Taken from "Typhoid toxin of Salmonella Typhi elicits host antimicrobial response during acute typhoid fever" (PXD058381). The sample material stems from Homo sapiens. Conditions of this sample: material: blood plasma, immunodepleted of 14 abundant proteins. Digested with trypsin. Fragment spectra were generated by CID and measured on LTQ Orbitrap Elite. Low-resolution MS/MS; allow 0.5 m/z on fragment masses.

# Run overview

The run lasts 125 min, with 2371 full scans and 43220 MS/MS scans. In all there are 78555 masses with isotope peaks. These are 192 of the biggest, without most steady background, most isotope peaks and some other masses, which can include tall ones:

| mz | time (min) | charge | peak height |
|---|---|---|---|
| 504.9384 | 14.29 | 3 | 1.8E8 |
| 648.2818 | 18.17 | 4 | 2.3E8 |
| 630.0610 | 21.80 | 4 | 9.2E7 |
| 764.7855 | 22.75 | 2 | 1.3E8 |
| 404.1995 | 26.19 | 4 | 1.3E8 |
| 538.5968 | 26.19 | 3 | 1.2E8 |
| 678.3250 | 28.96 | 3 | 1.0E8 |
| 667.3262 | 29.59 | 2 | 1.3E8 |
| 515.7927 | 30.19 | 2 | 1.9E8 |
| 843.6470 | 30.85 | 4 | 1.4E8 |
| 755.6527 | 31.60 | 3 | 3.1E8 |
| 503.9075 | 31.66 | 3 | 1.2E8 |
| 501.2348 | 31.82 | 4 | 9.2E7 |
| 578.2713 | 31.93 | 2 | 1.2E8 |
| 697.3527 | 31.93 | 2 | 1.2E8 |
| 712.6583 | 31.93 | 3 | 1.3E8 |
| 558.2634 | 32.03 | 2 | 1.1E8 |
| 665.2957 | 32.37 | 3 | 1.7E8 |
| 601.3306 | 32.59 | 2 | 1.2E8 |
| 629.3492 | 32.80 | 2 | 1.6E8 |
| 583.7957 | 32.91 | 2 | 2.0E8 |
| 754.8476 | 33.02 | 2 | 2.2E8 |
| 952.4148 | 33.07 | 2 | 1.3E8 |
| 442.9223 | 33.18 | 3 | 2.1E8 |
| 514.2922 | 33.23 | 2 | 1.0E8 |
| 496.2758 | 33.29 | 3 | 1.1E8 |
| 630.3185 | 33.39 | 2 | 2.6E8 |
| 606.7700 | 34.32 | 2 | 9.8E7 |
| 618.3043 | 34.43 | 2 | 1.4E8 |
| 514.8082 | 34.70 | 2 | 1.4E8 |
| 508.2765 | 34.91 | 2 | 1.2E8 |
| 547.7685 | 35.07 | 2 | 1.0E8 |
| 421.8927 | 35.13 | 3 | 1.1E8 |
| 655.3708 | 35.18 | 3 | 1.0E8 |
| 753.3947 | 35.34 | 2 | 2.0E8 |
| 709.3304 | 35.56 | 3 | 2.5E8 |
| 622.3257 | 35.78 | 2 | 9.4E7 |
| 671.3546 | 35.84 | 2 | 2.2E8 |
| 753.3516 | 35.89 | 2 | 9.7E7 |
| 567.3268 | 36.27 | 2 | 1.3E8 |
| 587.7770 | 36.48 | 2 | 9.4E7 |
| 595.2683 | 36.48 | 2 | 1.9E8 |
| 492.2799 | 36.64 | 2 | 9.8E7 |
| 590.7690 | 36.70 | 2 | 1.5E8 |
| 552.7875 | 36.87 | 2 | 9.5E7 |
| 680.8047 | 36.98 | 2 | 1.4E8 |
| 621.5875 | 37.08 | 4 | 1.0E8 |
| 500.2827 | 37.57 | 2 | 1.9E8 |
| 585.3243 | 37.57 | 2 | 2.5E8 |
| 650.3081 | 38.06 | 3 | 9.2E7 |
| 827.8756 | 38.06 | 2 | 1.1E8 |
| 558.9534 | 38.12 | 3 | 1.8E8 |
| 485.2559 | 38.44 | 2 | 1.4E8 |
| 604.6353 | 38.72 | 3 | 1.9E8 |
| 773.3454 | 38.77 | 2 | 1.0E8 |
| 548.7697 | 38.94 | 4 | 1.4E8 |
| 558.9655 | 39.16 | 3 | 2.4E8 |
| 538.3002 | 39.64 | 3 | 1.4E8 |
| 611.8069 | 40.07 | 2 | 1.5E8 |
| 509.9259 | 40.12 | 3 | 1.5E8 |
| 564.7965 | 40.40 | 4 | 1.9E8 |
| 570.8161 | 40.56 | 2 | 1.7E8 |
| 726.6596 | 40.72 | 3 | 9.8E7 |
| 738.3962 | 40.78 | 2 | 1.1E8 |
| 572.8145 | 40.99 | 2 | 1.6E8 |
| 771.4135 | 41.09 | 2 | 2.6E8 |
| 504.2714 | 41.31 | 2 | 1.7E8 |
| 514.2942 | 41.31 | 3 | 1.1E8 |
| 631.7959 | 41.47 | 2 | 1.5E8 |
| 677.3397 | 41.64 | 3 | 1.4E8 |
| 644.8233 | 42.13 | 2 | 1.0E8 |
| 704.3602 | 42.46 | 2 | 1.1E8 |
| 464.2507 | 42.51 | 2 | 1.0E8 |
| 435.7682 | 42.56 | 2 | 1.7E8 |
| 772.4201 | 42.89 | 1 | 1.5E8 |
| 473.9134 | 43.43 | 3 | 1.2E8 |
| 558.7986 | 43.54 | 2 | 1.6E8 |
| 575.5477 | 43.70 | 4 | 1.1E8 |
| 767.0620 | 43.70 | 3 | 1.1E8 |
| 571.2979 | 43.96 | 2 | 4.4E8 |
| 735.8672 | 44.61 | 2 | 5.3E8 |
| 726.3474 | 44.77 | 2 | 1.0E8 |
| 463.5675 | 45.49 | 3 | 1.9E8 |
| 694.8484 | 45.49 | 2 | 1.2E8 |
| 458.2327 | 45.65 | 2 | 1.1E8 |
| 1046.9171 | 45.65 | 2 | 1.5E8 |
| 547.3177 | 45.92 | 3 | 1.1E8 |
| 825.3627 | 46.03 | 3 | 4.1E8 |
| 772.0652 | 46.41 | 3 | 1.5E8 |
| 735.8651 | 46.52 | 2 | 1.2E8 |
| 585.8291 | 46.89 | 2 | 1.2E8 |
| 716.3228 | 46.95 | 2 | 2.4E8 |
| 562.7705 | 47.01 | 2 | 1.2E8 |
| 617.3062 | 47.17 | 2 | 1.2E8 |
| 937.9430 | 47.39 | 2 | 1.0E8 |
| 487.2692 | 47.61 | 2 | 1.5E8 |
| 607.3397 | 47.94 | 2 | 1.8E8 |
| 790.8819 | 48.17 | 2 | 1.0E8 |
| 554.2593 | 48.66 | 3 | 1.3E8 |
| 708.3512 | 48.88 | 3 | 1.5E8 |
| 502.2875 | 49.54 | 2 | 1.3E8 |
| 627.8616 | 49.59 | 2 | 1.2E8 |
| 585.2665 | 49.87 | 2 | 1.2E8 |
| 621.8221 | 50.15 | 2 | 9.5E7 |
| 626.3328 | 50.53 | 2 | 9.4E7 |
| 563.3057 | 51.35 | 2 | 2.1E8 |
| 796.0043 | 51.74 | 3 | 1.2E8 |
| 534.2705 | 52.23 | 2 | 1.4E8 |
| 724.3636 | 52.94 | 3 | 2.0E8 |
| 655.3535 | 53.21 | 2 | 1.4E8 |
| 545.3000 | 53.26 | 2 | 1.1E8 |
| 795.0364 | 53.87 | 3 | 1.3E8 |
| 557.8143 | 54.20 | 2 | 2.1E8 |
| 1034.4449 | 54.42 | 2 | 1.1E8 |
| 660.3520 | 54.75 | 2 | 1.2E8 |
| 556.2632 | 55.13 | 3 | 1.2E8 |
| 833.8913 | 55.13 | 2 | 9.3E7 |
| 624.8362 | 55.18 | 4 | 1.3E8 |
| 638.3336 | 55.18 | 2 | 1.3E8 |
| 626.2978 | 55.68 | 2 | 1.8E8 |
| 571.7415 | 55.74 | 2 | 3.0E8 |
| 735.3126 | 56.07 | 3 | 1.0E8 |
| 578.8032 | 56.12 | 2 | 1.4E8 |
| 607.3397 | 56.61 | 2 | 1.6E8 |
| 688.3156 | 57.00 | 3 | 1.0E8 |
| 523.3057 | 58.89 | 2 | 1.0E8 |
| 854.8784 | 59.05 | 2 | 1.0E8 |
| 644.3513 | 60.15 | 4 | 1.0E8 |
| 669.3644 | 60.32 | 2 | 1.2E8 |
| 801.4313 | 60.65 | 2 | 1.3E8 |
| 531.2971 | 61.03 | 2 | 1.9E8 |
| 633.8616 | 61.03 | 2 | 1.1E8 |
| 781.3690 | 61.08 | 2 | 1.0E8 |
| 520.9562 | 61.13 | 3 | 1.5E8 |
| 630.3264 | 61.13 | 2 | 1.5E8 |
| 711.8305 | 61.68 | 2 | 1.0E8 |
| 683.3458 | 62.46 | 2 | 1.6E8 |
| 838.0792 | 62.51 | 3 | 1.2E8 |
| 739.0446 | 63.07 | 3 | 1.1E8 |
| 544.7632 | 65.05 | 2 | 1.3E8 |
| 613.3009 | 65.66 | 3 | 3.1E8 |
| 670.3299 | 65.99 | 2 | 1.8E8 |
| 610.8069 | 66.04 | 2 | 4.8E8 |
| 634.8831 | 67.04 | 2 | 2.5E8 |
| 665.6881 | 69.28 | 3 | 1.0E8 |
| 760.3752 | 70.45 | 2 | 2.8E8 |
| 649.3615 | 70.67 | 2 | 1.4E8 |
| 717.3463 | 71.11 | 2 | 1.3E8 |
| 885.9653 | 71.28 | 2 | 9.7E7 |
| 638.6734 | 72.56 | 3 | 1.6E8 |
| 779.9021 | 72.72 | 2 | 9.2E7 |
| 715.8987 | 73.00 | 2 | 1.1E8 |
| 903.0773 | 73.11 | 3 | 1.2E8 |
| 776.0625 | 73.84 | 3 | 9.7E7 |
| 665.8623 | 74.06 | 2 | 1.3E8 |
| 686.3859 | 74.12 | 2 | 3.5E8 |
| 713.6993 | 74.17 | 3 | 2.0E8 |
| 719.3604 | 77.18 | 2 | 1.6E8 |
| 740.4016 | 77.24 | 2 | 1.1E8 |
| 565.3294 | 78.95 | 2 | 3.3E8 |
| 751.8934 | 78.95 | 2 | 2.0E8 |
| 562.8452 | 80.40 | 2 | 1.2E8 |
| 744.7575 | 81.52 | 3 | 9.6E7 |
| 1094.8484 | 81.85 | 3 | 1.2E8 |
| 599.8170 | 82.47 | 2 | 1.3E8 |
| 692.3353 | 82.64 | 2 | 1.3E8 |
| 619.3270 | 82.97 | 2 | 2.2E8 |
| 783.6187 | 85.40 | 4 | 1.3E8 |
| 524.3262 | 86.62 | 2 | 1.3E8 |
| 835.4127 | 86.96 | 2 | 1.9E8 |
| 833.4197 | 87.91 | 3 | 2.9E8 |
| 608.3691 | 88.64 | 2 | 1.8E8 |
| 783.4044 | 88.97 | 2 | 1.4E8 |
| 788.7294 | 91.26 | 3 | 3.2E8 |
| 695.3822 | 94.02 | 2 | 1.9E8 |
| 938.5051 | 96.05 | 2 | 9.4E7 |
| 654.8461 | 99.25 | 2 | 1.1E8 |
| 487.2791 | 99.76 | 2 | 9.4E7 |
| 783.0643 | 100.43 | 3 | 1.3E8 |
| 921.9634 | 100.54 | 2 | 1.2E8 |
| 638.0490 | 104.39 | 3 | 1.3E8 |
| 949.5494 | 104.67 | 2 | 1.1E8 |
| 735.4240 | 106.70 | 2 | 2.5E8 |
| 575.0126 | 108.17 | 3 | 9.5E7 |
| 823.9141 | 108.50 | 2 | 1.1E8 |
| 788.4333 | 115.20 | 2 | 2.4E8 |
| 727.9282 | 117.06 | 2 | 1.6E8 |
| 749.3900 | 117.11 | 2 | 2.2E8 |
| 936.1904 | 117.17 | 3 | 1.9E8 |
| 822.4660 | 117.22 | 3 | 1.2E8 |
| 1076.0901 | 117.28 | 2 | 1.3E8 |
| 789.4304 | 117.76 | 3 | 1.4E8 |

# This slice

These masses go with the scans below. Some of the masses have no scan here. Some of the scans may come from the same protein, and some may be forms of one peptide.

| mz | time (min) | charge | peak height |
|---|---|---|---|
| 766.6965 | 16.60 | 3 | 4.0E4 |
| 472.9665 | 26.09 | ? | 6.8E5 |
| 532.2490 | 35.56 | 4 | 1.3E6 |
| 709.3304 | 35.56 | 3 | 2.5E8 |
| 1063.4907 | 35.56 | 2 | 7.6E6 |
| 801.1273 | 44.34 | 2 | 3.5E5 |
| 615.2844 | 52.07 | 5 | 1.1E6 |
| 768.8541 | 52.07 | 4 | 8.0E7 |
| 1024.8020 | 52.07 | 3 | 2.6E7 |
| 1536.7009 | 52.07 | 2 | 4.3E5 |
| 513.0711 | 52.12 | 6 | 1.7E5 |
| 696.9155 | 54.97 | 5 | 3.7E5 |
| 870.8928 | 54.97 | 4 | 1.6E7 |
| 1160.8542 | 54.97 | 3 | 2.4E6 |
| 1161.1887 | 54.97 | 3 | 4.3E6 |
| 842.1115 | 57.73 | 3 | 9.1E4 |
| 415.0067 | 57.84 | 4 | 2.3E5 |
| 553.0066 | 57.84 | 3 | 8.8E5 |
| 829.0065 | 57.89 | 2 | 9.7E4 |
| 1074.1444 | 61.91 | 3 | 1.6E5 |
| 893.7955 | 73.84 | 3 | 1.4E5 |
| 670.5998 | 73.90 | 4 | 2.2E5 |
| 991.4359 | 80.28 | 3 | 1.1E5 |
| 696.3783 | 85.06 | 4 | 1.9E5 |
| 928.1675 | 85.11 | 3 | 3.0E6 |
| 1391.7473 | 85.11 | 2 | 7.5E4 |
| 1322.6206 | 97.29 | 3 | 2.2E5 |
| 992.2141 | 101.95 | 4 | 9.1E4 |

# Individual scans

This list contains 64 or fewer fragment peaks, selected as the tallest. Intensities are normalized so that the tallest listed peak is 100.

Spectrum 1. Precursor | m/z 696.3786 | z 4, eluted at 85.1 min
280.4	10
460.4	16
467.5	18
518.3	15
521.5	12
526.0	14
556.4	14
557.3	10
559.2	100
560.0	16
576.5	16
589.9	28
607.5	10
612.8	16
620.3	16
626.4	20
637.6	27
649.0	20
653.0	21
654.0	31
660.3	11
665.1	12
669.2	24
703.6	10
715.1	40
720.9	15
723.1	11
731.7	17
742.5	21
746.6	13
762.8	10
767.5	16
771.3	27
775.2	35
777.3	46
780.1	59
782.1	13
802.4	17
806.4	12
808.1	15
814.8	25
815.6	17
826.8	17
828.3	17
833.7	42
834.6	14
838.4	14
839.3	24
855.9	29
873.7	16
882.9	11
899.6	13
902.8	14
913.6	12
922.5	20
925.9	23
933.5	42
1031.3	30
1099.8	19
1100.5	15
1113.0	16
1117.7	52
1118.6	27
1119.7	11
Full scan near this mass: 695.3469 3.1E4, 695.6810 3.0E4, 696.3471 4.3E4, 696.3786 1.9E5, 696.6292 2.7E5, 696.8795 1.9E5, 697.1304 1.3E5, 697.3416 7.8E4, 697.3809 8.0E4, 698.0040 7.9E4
Best match: LSSPAVITDKVIPAC(+57.02)LPSPNYVVADR
Est. probability: 90%
Other candidates: n/a
Source protein: Plasminogen (PLG, P00747)
Annotated peaks:
mz,ion
280.4,y5²⁺
460.4,y4
467.5,y8²⁺
556.4,b11²⁺
559.2,y5
731.7,y13²⁺
777.3,b15²⁺
780.1,y14²⁺
833.7,b16²⁺
925.9,b18²⁺
933.5,y8
1031.3,b20²⁺
1100.5,y10-NH3
1113.0,b21²⁺
1117.7,y10
1118.6,y10+i

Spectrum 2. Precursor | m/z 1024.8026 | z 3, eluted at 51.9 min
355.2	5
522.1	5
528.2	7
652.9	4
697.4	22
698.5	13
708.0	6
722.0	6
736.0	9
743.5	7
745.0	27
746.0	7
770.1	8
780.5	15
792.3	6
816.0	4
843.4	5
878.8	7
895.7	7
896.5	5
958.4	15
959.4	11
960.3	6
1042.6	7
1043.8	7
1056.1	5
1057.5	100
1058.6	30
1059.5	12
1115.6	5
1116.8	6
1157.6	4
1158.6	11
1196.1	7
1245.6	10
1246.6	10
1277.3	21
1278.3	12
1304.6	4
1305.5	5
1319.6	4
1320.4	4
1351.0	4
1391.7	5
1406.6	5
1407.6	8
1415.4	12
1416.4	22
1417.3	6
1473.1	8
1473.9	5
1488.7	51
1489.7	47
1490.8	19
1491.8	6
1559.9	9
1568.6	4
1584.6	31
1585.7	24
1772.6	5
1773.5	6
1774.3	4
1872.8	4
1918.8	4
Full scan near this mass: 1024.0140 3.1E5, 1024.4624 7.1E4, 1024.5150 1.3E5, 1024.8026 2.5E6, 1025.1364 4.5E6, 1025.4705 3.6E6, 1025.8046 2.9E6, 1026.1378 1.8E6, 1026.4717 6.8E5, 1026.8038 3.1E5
Best match: KLYDYC(+57.02)DVPQC(+57.02)AAPSFDC(+57.02)GKPQVEPK
Est. probability: 99%
Other candidates: n/a
Source protein: Plasminogen (PLG, P00747)
Annotated peaks:
mz,ion
355.2,y3-H2O
652.9,y11²⁺
697.4,y6
698.5,y6+i
722.0,b11²⁺
736.0,y13-H2O²⁺
745.0,y13²⁺
780.5,y14²⁺
816.0,y15²⁺
843.4,b6
958.4,b7
959.4,b7+i
1042.6,y9
1057.5,b8
1058.6,b8+i
1157.6,y10
1277.3,y22²⁺
1304.6,y11
1391.7,y12
1415.4,b24²⁺
1416.4,y24²⁺
1473.1,y25²⁺
1488.7,y13
1489.7,y13+i
1559.9,y14
1584.6,b13
1585.7,b13+i
1918.8,y17

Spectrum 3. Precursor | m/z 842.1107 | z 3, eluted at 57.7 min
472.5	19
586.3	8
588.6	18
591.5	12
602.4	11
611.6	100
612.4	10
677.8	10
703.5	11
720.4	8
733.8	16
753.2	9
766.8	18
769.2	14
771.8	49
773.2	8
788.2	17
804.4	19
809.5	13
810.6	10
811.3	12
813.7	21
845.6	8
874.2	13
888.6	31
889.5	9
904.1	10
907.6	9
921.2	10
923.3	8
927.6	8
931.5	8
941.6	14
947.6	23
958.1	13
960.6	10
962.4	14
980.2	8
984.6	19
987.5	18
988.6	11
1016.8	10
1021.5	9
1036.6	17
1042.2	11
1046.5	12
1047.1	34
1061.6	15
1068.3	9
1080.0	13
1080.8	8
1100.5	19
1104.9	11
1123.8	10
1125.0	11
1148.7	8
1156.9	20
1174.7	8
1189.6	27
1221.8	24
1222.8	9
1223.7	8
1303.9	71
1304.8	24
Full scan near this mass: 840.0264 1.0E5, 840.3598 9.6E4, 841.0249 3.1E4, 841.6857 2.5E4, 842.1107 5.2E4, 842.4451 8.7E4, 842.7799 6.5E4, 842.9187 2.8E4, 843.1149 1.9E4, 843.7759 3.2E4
Best match: VILGAHQEVNLEPHVQEIEVS(+27.99)R
Est. probability: 80%
Other candidates: something else [20%]
Source protein: Plasminogen (PLG, P00747), if the peptide is right
Annotated peaks:
mz,ion
591.5,b6
611.6,y10²⁺
771.8,y20³⁺
874.2,b16-H2O²⁺
888.6,y7
889.5,y7+i
947.6,b9 or b17²⁺
987.5,y8
988.6,y8+i
1061.6,b10
1156.9,y20²⁺
1174.7,b11
1221.8,y10
1222.8,y10+i
1303.9,b12
1304.8,b12+i

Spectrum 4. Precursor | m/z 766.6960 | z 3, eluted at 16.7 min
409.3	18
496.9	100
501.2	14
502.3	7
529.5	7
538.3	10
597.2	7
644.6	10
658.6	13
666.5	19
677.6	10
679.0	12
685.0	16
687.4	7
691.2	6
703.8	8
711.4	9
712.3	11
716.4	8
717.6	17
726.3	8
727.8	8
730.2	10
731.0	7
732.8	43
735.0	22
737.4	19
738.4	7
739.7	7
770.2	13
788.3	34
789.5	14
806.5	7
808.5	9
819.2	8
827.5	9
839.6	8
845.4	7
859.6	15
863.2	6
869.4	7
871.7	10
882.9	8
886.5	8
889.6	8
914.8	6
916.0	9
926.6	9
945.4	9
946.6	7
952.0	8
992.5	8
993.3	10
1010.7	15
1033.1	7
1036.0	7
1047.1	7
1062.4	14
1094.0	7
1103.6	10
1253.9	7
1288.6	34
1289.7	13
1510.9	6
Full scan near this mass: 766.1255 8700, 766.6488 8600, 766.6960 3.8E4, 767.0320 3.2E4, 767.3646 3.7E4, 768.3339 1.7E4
Best match: RATTVTGTPC(+57.02)QDW(+15.99)AAQEPHR
Est. probability: 75%
Other candidates: something else [25%]
Source protein: Plasminogen (PLG, P00747), if the peptide is right
Annotated peaks:
mz,ion
409.3,y3
529.5,b5
538.3,y4
666.5,y5
687.4,b7
691.2,y18³⁺
737.4,y6
738.4,y6+i
788.3,b8
789.5,b8+i
806.5,y13²⁺
808.5,y7
945.4,b17²⁺
992.5,y8-H2O
1010.7,y8
1036.0,y18²⁺
1062.4,b19²⁺ or y19-H2O²⁺
1288.6,b12
1289.7,b12+i

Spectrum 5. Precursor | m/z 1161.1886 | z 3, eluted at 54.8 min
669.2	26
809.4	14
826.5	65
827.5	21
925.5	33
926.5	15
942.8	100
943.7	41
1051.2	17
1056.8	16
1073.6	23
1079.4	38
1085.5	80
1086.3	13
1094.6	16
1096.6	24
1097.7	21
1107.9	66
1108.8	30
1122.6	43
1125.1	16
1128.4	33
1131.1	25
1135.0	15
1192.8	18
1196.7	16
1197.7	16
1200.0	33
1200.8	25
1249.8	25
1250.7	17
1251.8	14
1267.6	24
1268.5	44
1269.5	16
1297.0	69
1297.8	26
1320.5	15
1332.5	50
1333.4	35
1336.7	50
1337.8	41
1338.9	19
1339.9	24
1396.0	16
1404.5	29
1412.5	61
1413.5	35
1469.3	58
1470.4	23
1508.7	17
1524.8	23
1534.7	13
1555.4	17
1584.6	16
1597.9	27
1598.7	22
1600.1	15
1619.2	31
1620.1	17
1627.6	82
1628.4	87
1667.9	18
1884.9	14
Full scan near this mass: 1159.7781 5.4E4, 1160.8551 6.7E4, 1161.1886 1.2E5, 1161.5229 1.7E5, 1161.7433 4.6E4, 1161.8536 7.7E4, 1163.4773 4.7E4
Best match: VQSTELC(+57.02)AGHLAGGTDSC(+57.02)Q(+0.98)GDSGGPLVC(+57.02)FEKDK
Est. probability: 90%
Other candidates: n/a
Source protein: Plasminogen (PLG, P00747)
Annotated peaks:
mz,ion
669.2,y12²⁺
809.4,y6-NH3
826.5,y6
827.5,y6+i
925.5,y7
926.5,y7+i
1051.2,y19²⁺
1056.8,y30³⁺
1073.6,b21²⁺
1079.4,y20²⁺
1085.5,y31³⁺
1107.9,y21²⁺
1128.4,y32³⁺
1192.8,y10
1196.7,b11
1200.0,y23²⁺
1249.8,y11
1267.6,b12
1268.5,y24²⁺
1297.0,y25²⁺
1332.5,y26²⁺
1336.7,y12
1337.8,y12+i
1412.5,y27²⁺
1469.3,y28²⁺
1508.7,y14
1524.8,y29-H2O²⁺
1584.6,y30²⁺
1597.9,b16
1598.7,b16+i
1627.6,y31²⁺
1884.9,y17

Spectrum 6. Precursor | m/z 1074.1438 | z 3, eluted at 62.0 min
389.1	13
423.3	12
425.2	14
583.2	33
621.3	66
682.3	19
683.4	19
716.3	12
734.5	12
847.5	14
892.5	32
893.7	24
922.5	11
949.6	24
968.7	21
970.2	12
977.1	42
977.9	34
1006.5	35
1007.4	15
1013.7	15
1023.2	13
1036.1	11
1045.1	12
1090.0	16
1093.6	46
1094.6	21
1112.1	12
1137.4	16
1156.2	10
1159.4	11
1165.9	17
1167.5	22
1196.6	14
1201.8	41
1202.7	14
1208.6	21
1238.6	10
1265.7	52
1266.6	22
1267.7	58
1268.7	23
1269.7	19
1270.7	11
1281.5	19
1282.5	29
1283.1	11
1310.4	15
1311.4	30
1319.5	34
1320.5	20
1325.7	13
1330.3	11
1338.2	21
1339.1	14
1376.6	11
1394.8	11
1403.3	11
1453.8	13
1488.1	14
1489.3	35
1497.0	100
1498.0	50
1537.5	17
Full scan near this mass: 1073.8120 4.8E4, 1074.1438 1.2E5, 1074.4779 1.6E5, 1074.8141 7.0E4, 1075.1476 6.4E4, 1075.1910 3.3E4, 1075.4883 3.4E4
Relative to scan 5, the neutral mass is about 261.13 Da lighter. The peaks in common include that scan's b11 and b12. Moved by the same mass, divided by the ion's charge: scan 5's y26²⁺ to 1201.8 (y24²⁺ here), y30²⁺ to 1453.8 (y28²⁺ here), y31²⁺ to 1497.0 (y29²⁺ here).
Best match: VQSTELC(+57.02)AGHLAGGTDSC(+57.02)Q(-17.03)GDSGGPLVC(+57.02)FEK
Est. probability: 85%
Other candidates: something else [15%]
Source protein: Plasminogen (PLG, P00747)
Annotated peaks:
mz,ion
423.3,y3
583.2,y4
682.3,y5
892.5,y7
949.6,y8
968.7,y19-H2O²⁺
1006.5,y9
1007.4,y9+i
1093.6,y10
1094.6,y10+i
1156.2,b24-H2O²⁺
1196.6,b11
1201.8,y24²⁺
1208.6,y11
1265.7,y12
1266.6,y12+i
1267.7,b12
1268.7,b12+i
1282.5,y25²⁺
1319.5,b27²⁺
1376.6,y13
1403.3,y27²⁺
1453.8,y28²⁺
1497.0,y29²⁺

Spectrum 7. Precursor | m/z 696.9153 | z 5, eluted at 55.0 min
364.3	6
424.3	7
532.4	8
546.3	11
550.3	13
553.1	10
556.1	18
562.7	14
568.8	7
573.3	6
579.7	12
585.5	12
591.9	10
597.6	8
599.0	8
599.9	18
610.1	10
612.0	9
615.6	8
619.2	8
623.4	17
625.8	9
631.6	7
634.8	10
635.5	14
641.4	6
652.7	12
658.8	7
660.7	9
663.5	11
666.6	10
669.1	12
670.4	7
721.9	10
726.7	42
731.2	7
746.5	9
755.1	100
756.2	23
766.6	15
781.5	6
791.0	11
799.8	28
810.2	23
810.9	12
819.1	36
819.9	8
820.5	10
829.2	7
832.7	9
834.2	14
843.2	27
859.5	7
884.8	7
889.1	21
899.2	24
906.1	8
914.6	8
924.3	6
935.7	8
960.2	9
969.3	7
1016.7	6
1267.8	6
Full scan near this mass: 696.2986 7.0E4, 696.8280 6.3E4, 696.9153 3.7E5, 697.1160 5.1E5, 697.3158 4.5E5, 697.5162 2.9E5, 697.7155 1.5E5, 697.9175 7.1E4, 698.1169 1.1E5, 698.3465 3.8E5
Best match: VQSTELC(+57.02)AGHLAGGTDSC(+57.02)QGDSGGPLVC(+57.02)FEKDK
Est. probability: 90%
Other candidates: n/a
Source protein: Plasminogen (PLG, P00747)
Annotated peaks:
mz,ion
599.0,b11²⁺
599.9,y16³⁺
641.4,b6-NH3
669.1,y12²⁺
726.7,y13²⁺
755.1,y14²⁺
799.8,b16²⁺
819.1,y15²⁺
843.2,b17²⁺
899.2,y16²⁺

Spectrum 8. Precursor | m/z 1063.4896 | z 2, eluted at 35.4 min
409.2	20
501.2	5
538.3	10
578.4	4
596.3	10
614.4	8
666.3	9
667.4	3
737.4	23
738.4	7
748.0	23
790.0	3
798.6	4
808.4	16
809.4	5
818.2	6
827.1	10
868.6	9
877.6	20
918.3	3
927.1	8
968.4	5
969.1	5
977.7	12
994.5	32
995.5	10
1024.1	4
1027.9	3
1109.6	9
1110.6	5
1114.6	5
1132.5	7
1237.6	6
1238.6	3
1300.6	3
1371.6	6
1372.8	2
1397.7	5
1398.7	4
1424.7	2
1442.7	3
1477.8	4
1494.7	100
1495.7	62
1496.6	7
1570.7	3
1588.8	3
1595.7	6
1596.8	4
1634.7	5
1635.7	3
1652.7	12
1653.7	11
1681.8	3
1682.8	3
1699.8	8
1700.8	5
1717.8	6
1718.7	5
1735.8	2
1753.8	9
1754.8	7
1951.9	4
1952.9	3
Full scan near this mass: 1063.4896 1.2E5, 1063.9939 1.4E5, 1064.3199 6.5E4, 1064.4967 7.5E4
Best match: ATTVTGTPC(+57.02)QDWAAQEPHR
Est. probability: 99%
Other candidates: n/a
Source protein: Plasminogen (PLG, P00747)
Annotated peaks:
mz,ion
409.2,y3
538.3,y4
614.4,b7-H2O
666.3,y5
667.4,y5+i
737.4,y6
738.4,y6+i
748.0,y12²⁺
798.6,y13²⁺
808.4,y7
809.4,y7+i
827.1,y14²⁺
868.6,y15-H2O²⁺
877.6,y15²⁺
927.1,y16²⁺
977.7,y17²⁺
994.5,y8
995.5,y8+i
1027.9,y18²⁺
1109.6,y9
1110.6,y9+i
1114.6,b11-H2O
1132.5,b11
1237.6,y10
1238.6,y10+i
1300.6,b12-H2O
1371.6,b13-H2O
1397.7,y11
1398.7,y11+i
1442.7,b14-H2O
1494.7,y12
1495.7,y12+i
1570.7,b15-H2O
1588.8,b15
1595.7,y13
1596.8,y13+i
1634.7,y14-H2O
1652.7,y14
1653.7,y14+i
1699.8,b16-H2O
1717.8,b16
1718.7,b16+i
1735.8,y15-H2O
1753.8,y15
1754.8,y15+i
1951.9,b18
1952.9,b18+i

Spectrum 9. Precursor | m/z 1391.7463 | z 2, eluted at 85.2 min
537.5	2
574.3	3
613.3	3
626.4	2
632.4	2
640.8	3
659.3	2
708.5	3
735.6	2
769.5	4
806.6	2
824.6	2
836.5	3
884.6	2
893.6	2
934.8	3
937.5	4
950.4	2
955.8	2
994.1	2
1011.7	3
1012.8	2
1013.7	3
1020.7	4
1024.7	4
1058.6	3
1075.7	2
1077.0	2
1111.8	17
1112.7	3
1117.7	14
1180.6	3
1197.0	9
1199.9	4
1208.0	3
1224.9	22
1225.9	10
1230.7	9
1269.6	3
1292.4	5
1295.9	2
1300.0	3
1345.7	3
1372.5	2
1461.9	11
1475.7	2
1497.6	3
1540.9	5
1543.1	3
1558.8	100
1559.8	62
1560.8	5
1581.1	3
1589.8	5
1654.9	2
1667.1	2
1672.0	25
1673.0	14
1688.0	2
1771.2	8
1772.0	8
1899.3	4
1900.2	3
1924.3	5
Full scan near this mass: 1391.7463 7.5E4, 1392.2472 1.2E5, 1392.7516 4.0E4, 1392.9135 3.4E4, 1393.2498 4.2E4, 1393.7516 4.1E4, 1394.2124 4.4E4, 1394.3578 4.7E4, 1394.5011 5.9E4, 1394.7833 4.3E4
Best match: LSSPAVITDKVIPAC(+57.02)LPSPNYVVADR
Est. probability: 90%
Other candidates: n/a
Source protein: Plasminogen (PLG, P00747)
Annotated peaks:
mz,ion
537.5,b6-H2O
769.5,b8
836.5,y7
884.6,b9
1020.7,y9
1111.8,b11
1112.7,b11+i
1117.7,y10
1197.0,a12
1199.9,y22²⁺
1208.0,b12-NH3
1224.9,b12
1225.9,b12+i
1230.7,y11
1461.9,y13
1540.9,y14-H2O
1558.8,y14
1559.8,y14+i
1654.9,y15-NH3
1672.0,y15
1673.0,y15+i
1771.2,y16
1772.0,y16+i
1899.3,y17
1900.2,y17+i

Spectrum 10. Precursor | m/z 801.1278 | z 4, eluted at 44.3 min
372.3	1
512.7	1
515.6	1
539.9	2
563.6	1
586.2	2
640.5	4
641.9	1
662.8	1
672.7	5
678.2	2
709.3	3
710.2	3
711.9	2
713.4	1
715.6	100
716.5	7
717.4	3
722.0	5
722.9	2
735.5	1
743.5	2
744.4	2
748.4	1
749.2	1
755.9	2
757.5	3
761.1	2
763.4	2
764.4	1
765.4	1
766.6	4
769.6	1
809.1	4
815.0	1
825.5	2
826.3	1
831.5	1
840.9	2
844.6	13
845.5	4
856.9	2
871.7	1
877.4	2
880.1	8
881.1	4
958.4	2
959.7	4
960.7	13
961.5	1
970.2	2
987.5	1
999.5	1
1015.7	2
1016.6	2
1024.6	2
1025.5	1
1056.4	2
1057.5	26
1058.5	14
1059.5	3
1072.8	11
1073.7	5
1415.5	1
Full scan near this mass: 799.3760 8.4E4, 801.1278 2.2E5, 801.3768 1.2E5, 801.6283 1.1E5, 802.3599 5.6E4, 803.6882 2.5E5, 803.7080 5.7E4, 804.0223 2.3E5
Best match: KLYDYC(+57.02)DVPQC(+57.02)AAPSFDC(+57.02)GKPQVEPKK at M+1
Est. probability: 95%
Other candidates: n/a
Source protein: Plasminogen (PLG, P00747)
Annotated peaks:
mz,ion
539.9,y14³⁺
640.5,y17³⁺
715.6,y19³⁺
722.0,b11²⁺
757.5,b12²⁺
809.1,y14²⁺
825.5,y7
844.6,y15²⁺
880.1,y16²⁺
1057.5,b8
1058.5,b8+i
1072.8,y19²⁺

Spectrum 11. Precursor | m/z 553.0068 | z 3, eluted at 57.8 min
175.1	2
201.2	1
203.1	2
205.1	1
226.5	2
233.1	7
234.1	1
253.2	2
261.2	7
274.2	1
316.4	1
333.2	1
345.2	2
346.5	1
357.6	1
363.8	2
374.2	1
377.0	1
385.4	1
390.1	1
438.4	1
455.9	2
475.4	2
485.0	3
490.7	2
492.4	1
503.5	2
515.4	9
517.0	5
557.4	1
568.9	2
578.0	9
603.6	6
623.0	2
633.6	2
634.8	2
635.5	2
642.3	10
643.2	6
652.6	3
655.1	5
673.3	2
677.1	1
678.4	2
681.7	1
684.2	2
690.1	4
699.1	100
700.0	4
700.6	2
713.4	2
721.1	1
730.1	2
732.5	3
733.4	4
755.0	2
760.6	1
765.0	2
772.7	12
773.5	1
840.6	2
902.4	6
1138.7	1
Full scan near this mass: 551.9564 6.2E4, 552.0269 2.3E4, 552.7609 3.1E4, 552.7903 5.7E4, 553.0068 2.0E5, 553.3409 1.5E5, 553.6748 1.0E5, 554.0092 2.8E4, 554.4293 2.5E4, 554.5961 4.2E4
Best match: LFLEPTRKDIALLK
Est. probability: 99%
Other candidates: n/a
Source protein: Plasminogen (PLG, P00747)
Annotated peaks:
mz,ion
233.1,a2
261.2,b2
503.5,b4
515.4,y13³⁺
568.9,y10-H2O²⁺
578.0,y10²⁺
642.3,y11²⁺
690.1,y12-H2O²⁺
699.1,y12²⁺
772.7,y13²⁺

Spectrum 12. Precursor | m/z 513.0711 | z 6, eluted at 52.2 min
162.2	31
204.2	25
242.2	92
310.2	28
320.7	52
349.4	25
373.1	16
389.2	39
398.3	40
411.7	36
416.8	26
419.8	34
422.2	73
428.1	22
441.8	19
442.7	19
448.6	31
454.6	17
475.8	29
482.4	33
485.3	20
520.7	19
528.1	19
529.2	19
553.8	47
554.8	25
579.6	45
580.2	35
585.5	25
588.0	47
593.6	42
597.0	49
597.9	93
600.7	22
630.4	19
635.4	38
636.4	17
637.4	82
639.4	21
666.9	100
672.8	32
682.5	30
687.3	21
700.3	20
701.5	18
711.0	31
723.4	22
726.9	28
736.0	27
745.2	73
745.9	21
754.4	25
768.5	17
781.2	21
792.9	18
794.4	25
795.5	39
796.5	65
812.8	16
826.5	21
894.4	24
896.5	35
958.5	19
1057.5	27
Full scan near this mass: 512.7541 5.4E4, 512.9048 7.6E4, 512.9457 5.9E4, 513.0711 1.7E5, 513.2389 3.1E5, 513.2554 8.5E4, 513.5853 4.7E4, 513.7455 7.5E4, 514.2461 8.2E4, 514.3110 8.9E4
Best match: KLYDYC(+57.02)DVPQC(+57.02)AAPSFDC(+57.02)GKPQVEPK at M+1
Est. probability: 65%
Other candidates: KLYDYC(+57.02)DVPQC(+57.02)AAPSFDC(+57.02)GKPQ(+0.98)VEPK [15%]; something else [20%]
The 1 Da shift has two readings: isotope or deamidation.
Source protein: Plasminogen (PLG, P00747), if the peptide is right
Annotated peaks for the first candidate:
mz,ion
242.2,b2
349.4,y6²⁺
373.1,y3
422.2,b6²⁺
441.8,y8²⁺
529.2,b8²⁺
579.6,y10²⁺
597.9,y16³⁺
672.8,y18³⁺
736.0,y13-H2O²⁺
745.2,y13²⁺
792.9,b13²⁺ or b20³⁺
958.5,b16²⁺ or b7
1057.5,b8

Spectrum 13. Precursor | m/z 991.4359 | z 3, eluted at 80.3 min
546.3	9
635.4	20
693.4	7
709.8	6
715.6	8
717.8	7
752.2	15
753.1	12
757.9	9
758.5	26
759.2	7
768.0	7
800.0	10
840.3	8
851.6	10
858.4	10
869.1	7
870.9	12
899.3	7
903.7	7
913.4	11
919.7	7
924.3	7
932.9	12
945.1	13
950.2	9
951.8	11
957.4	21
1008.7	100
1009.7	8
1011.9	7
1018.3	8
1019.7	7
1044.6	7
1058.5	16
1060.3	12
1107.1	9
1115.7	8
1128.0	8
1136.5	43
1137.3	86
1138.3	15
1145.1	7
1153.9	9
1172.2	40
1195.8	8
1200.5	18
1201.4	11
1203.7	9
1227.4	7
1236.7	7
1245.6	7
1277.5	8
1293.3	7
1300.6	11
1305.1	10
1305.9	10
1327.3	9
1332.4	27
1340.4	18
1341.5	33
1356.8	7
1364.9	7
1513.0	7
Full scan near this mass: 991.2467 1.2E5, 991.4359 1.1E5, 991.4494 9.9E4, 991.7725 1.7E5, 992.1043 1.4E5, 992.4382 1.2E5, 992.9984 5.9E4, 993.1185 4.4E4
Best match: (+27.99)-LYDYC(+57.02)DVPQC(+57.02)AAPSFDC(+57.02)GKPQVEPK
Est. probability: 30%
Other candidates: something else [70%]
Source protein: Plasminogen (PLG, P00747), if the peptide is right
Annotated peaks:
mz,ion
840.3,b6-H2O
858.4,b6
899.3,b15-H2O²⁺
957.4,b7
1008.7,y18²⁺
1058.5,y19²⁺
1115.7,y20²⁺
1195.8,y21²⁺
1300.6,b22²⁺

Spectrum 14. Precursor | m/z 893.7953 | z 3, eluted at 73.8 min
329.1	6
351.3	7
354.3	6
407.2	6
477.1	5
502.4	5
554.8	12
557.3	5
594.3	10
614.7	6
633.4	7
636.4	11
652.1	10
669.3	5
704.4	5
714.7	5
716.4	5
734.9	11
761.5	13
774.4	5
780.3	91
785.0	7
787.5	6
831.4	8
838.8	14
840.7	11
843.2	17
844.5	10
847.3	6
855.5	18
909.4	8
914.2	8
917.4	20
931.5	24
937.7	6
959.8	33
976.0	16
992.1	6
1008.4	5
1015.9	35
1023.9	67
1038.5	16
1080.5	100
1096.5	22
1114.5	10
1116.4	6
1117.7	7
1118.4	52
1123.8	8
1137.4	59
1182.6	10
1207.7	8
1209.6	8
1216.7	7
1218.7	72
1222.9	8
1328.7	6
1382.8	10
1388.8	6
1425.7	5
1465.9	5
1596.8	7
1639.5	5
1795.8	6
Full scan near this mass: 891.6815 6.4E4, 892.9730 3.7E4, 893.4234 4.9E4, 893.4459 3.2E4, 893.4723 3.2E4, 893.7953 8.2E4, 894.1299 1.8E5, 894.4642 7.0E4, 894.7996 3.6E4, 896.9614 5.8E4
Best match: DKYILQGVTSWGLGC(+57.02)ARPNKPGVY
Est. probability: 90%
Other candidates: n/a
Source protein: Plasminogen (PLG, P00747) (or a close relative)
Annotated peaks:
mz,ion
407.2,b3
502.4,b4-H2O
554.8,y15³⁺
633.4,b5
636.4,b17³⁺
761.5,b6
774.4,y7
855.5,y23³⁺
917.4,b8
931.5,y17²⁺
959.8,y18²⁺
1023.9,y19²⁺
1080.5,y20²⁺
1114.5,b20-H2O²⁺ or b20-NH3²⁺
1137.4,y21²⁺
1218.7,y11
1388.8,y13

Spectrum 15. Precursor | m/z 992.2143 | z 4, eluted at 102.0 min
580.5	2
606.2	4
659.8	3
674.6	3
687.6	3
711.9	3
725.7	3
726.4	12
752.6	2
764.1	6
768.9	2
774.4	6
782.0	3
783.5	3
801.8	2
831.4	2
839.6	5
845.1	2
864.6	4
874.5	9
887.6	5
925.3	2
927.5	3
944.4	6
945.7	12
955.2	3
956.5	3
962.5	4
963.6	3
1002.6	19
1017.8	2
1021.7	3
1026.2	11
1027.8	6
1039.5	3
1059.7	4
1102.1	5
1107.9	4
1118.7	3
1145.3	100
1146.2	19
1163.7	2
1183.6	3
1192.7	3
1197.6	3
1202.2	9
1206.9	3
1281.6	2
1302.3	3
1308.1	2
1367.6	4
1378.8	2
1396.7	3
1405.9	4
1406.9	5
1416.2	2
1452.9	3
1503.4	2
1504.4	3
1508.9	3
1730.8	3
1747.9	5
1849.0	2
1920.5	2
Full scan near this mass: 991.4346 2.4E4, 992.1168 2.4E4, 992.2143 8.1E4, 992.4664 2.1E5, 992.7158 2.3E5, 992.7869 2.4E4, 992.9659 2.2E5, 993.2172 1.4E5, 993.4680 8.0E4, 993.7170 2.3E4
Best match: C(+57.02)SGTEASVVAPPPVVLLPDVETPSEEDC(+57.02)MFGN(+0.98)GKGYR
Est. probability: 80%
Other candidates: something else [20%]
Source protein: Plasminogen (PLG, P00747), if the peptide is right
Annotated peaks:
mz,ion
580.5,y5
606.2,b6
726.4,b15²⁺
752.6,y7
774.4,b8-H2O
874.5,y15²⁺
944.4,b10-H2O
945.7,b19²⁺
962.5,b10
963.6,b10+i
1002.6,y27³⁺
1026.2,y28³⁺
1145.3,y20²⁺
1405.9,y25²⁺
1730.8,y15-NH3
1747.9,y15
1849.0,y16

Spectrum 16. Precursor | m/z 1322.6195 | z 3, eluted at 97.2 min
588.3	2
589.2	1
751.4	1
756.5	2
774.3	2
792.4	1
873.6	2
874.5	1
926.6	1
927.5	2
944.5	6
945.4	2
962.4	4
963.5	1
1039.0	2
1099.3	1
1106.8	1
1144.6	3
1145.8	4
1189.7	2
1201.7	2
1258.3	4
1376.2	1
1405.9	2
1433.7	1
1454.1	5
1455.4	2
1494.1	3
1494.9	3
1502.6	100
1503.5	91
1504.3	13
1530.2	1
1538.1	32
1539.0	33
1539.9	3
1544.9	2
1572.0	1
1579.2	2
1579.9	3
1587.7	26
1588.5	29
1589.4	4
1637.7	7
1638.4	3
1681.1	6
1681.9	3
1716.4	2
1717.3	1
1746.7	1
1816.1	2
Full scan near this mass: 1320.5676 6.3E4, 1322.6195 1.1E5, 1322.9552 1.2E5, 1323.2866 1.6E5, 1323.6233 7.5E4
Best match: unknown

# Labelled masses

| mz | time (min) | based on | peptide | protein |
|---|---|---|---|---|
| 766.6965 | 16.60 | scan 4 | RATTVTGTPC(+57.02)QDW(+15.99)AAQEPHR (uncertain) | PLG, if the peptide is right |
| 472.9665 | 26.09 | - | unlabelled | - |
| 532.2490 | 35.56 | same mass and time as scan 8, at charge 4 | ATTVTGTPC(+57.02)QDWAAQEPHR | PLG |
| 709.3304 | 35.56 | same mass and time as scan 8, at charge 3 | ATTVTGTPC(+57.02)QDWAAQEPHR | PLG |
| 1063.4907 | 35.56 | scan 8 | ATTVTGTPC(+57.02)QDWAAQEPHR | PLG |
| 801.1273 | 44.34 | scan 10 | KLYDYC(+57.02)DVPQC(+57.02)AAPSFDC(+57.02)GKPQVEPKK at M+1 | PLG |
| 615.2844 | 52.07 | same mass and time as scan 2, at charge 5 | KLYDYC(+57.02)DVPQC(+57.02)AAPSFDC(+57.02)GKPQVEPK | PLG |
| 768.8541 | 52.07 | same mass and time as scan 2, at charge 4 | KLYDYC(+57.02)DVPQC(+57.02)AAPSFDC(+57.02)GKPQVEPK | PLG |
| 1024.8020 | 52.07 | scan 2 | KLYDYC(+57.02)DVPQC(+57.02)AAPSFDC(+57.02)GKPQVEPK | PLG |
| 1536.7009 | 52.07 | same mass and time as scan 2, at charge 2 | KLYDYC(+57.02)DVPQC(+57.02)AAPSFDC(+57.02)GKPQVEPK | PLG |
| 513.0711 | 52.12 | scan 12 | KLYDYC(+57.02)DVPQC(+57.02)AAPSFDC(+57.02)GKPQVEPK at M+1 (uncertain) | PLG, if the peptide is right |
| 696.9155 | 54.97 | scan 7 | VQSTELC(+57.02)AGHLAGGTDSC(+57.02)QGDSGGPLVC(+57.02)FEKDK | PLG |
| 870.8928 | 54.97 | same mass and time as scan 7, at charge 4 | VQSTELC(+57.02)AGHLAGGTDSC(+57.02)QGDSGGPLVC(+57.02)FEKDK | PLG |
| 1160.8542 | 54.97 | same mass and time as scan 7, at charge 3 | VQSTELC(+57.02)AGHLAGGTDSC(+57.02)QGDSGGPLVC(+57.02)FEKDK | PLG |
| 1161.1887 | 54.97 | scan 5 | VQSTELC(+57.02)AGHLAGGTDSC(+57.02)Q(+0.98)GDSGGPLVC(+57.02)FEKDK | PLG |
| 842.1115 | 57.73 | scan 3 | VILGAHQEVNLEPHVQEIEVS(+27.99)R (uncertain) | PLG, if the peptide is right |
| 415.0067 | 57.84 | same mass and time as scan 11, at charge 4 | LFLEPTRKDIALLK | PLG |
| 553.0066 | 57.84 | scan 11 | LFLEPTRKDIALLK | PLG |
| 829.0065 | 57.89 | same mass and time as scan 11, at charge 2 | LFLEPTRKDIALLK | PLG |
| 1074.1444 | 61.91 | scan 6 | VQSTELC(+57.02)AGHLAGGTDSC(+57.02)Q(-17.03)GDSGGPLVC(+57.02)FEK | PLG |
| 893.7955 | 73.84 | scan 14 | DKYILQGVTSWGLGC(+57.02)ARPNKPGVY | PLG (or a close relative) |
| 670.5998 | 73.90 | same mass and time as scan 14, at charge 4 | DKYILQGVTSWGLGC(+57.02)ARPNKPGVY | PLG (or a close relative) |
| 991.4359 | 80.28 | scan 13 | (+27.99)-LYDYC(+57.02)DVPQC(+57.02)AAPSFDC(+57.02)GKPQVEPK (only a guess) | PLG, if the peptide is right |
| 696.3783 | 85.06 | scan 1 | LSSPAVITDKVIPAC(+57.02)LPSPNYVVADR | PLG |
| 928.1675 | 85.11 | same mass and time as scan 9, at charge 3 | LSSPAVITDKVIPAC(+57.02)LPSPNYVVADR | PLG |
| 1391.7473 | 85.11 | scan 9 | LSSPAVITDKVIPAC(+57.02)LPSPNYVVADR | PLG |
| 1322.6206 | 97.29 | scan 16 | unlabelled | - |
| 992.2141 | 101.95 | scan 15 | C(+57.02)SGTEASVVAPPPVVLLPDVETPSEEDC(+57.02)MFGN(+0.98)GKGYR (uncertain) | PLG, if the peptide is right |

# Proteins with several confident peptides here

- Scans 1, 2, 5, 6, 7, 8, 9, 10, 11 and 14: 8 peptides of Plasminogen (PLG, P00747). These scans cover residues 494-512, 550-576, 657-696 and 739-793 of its 810 residues. 1 of the peptides could also come from a close relative. Scans 3, 4, 12, 13 and 15 may belong here too.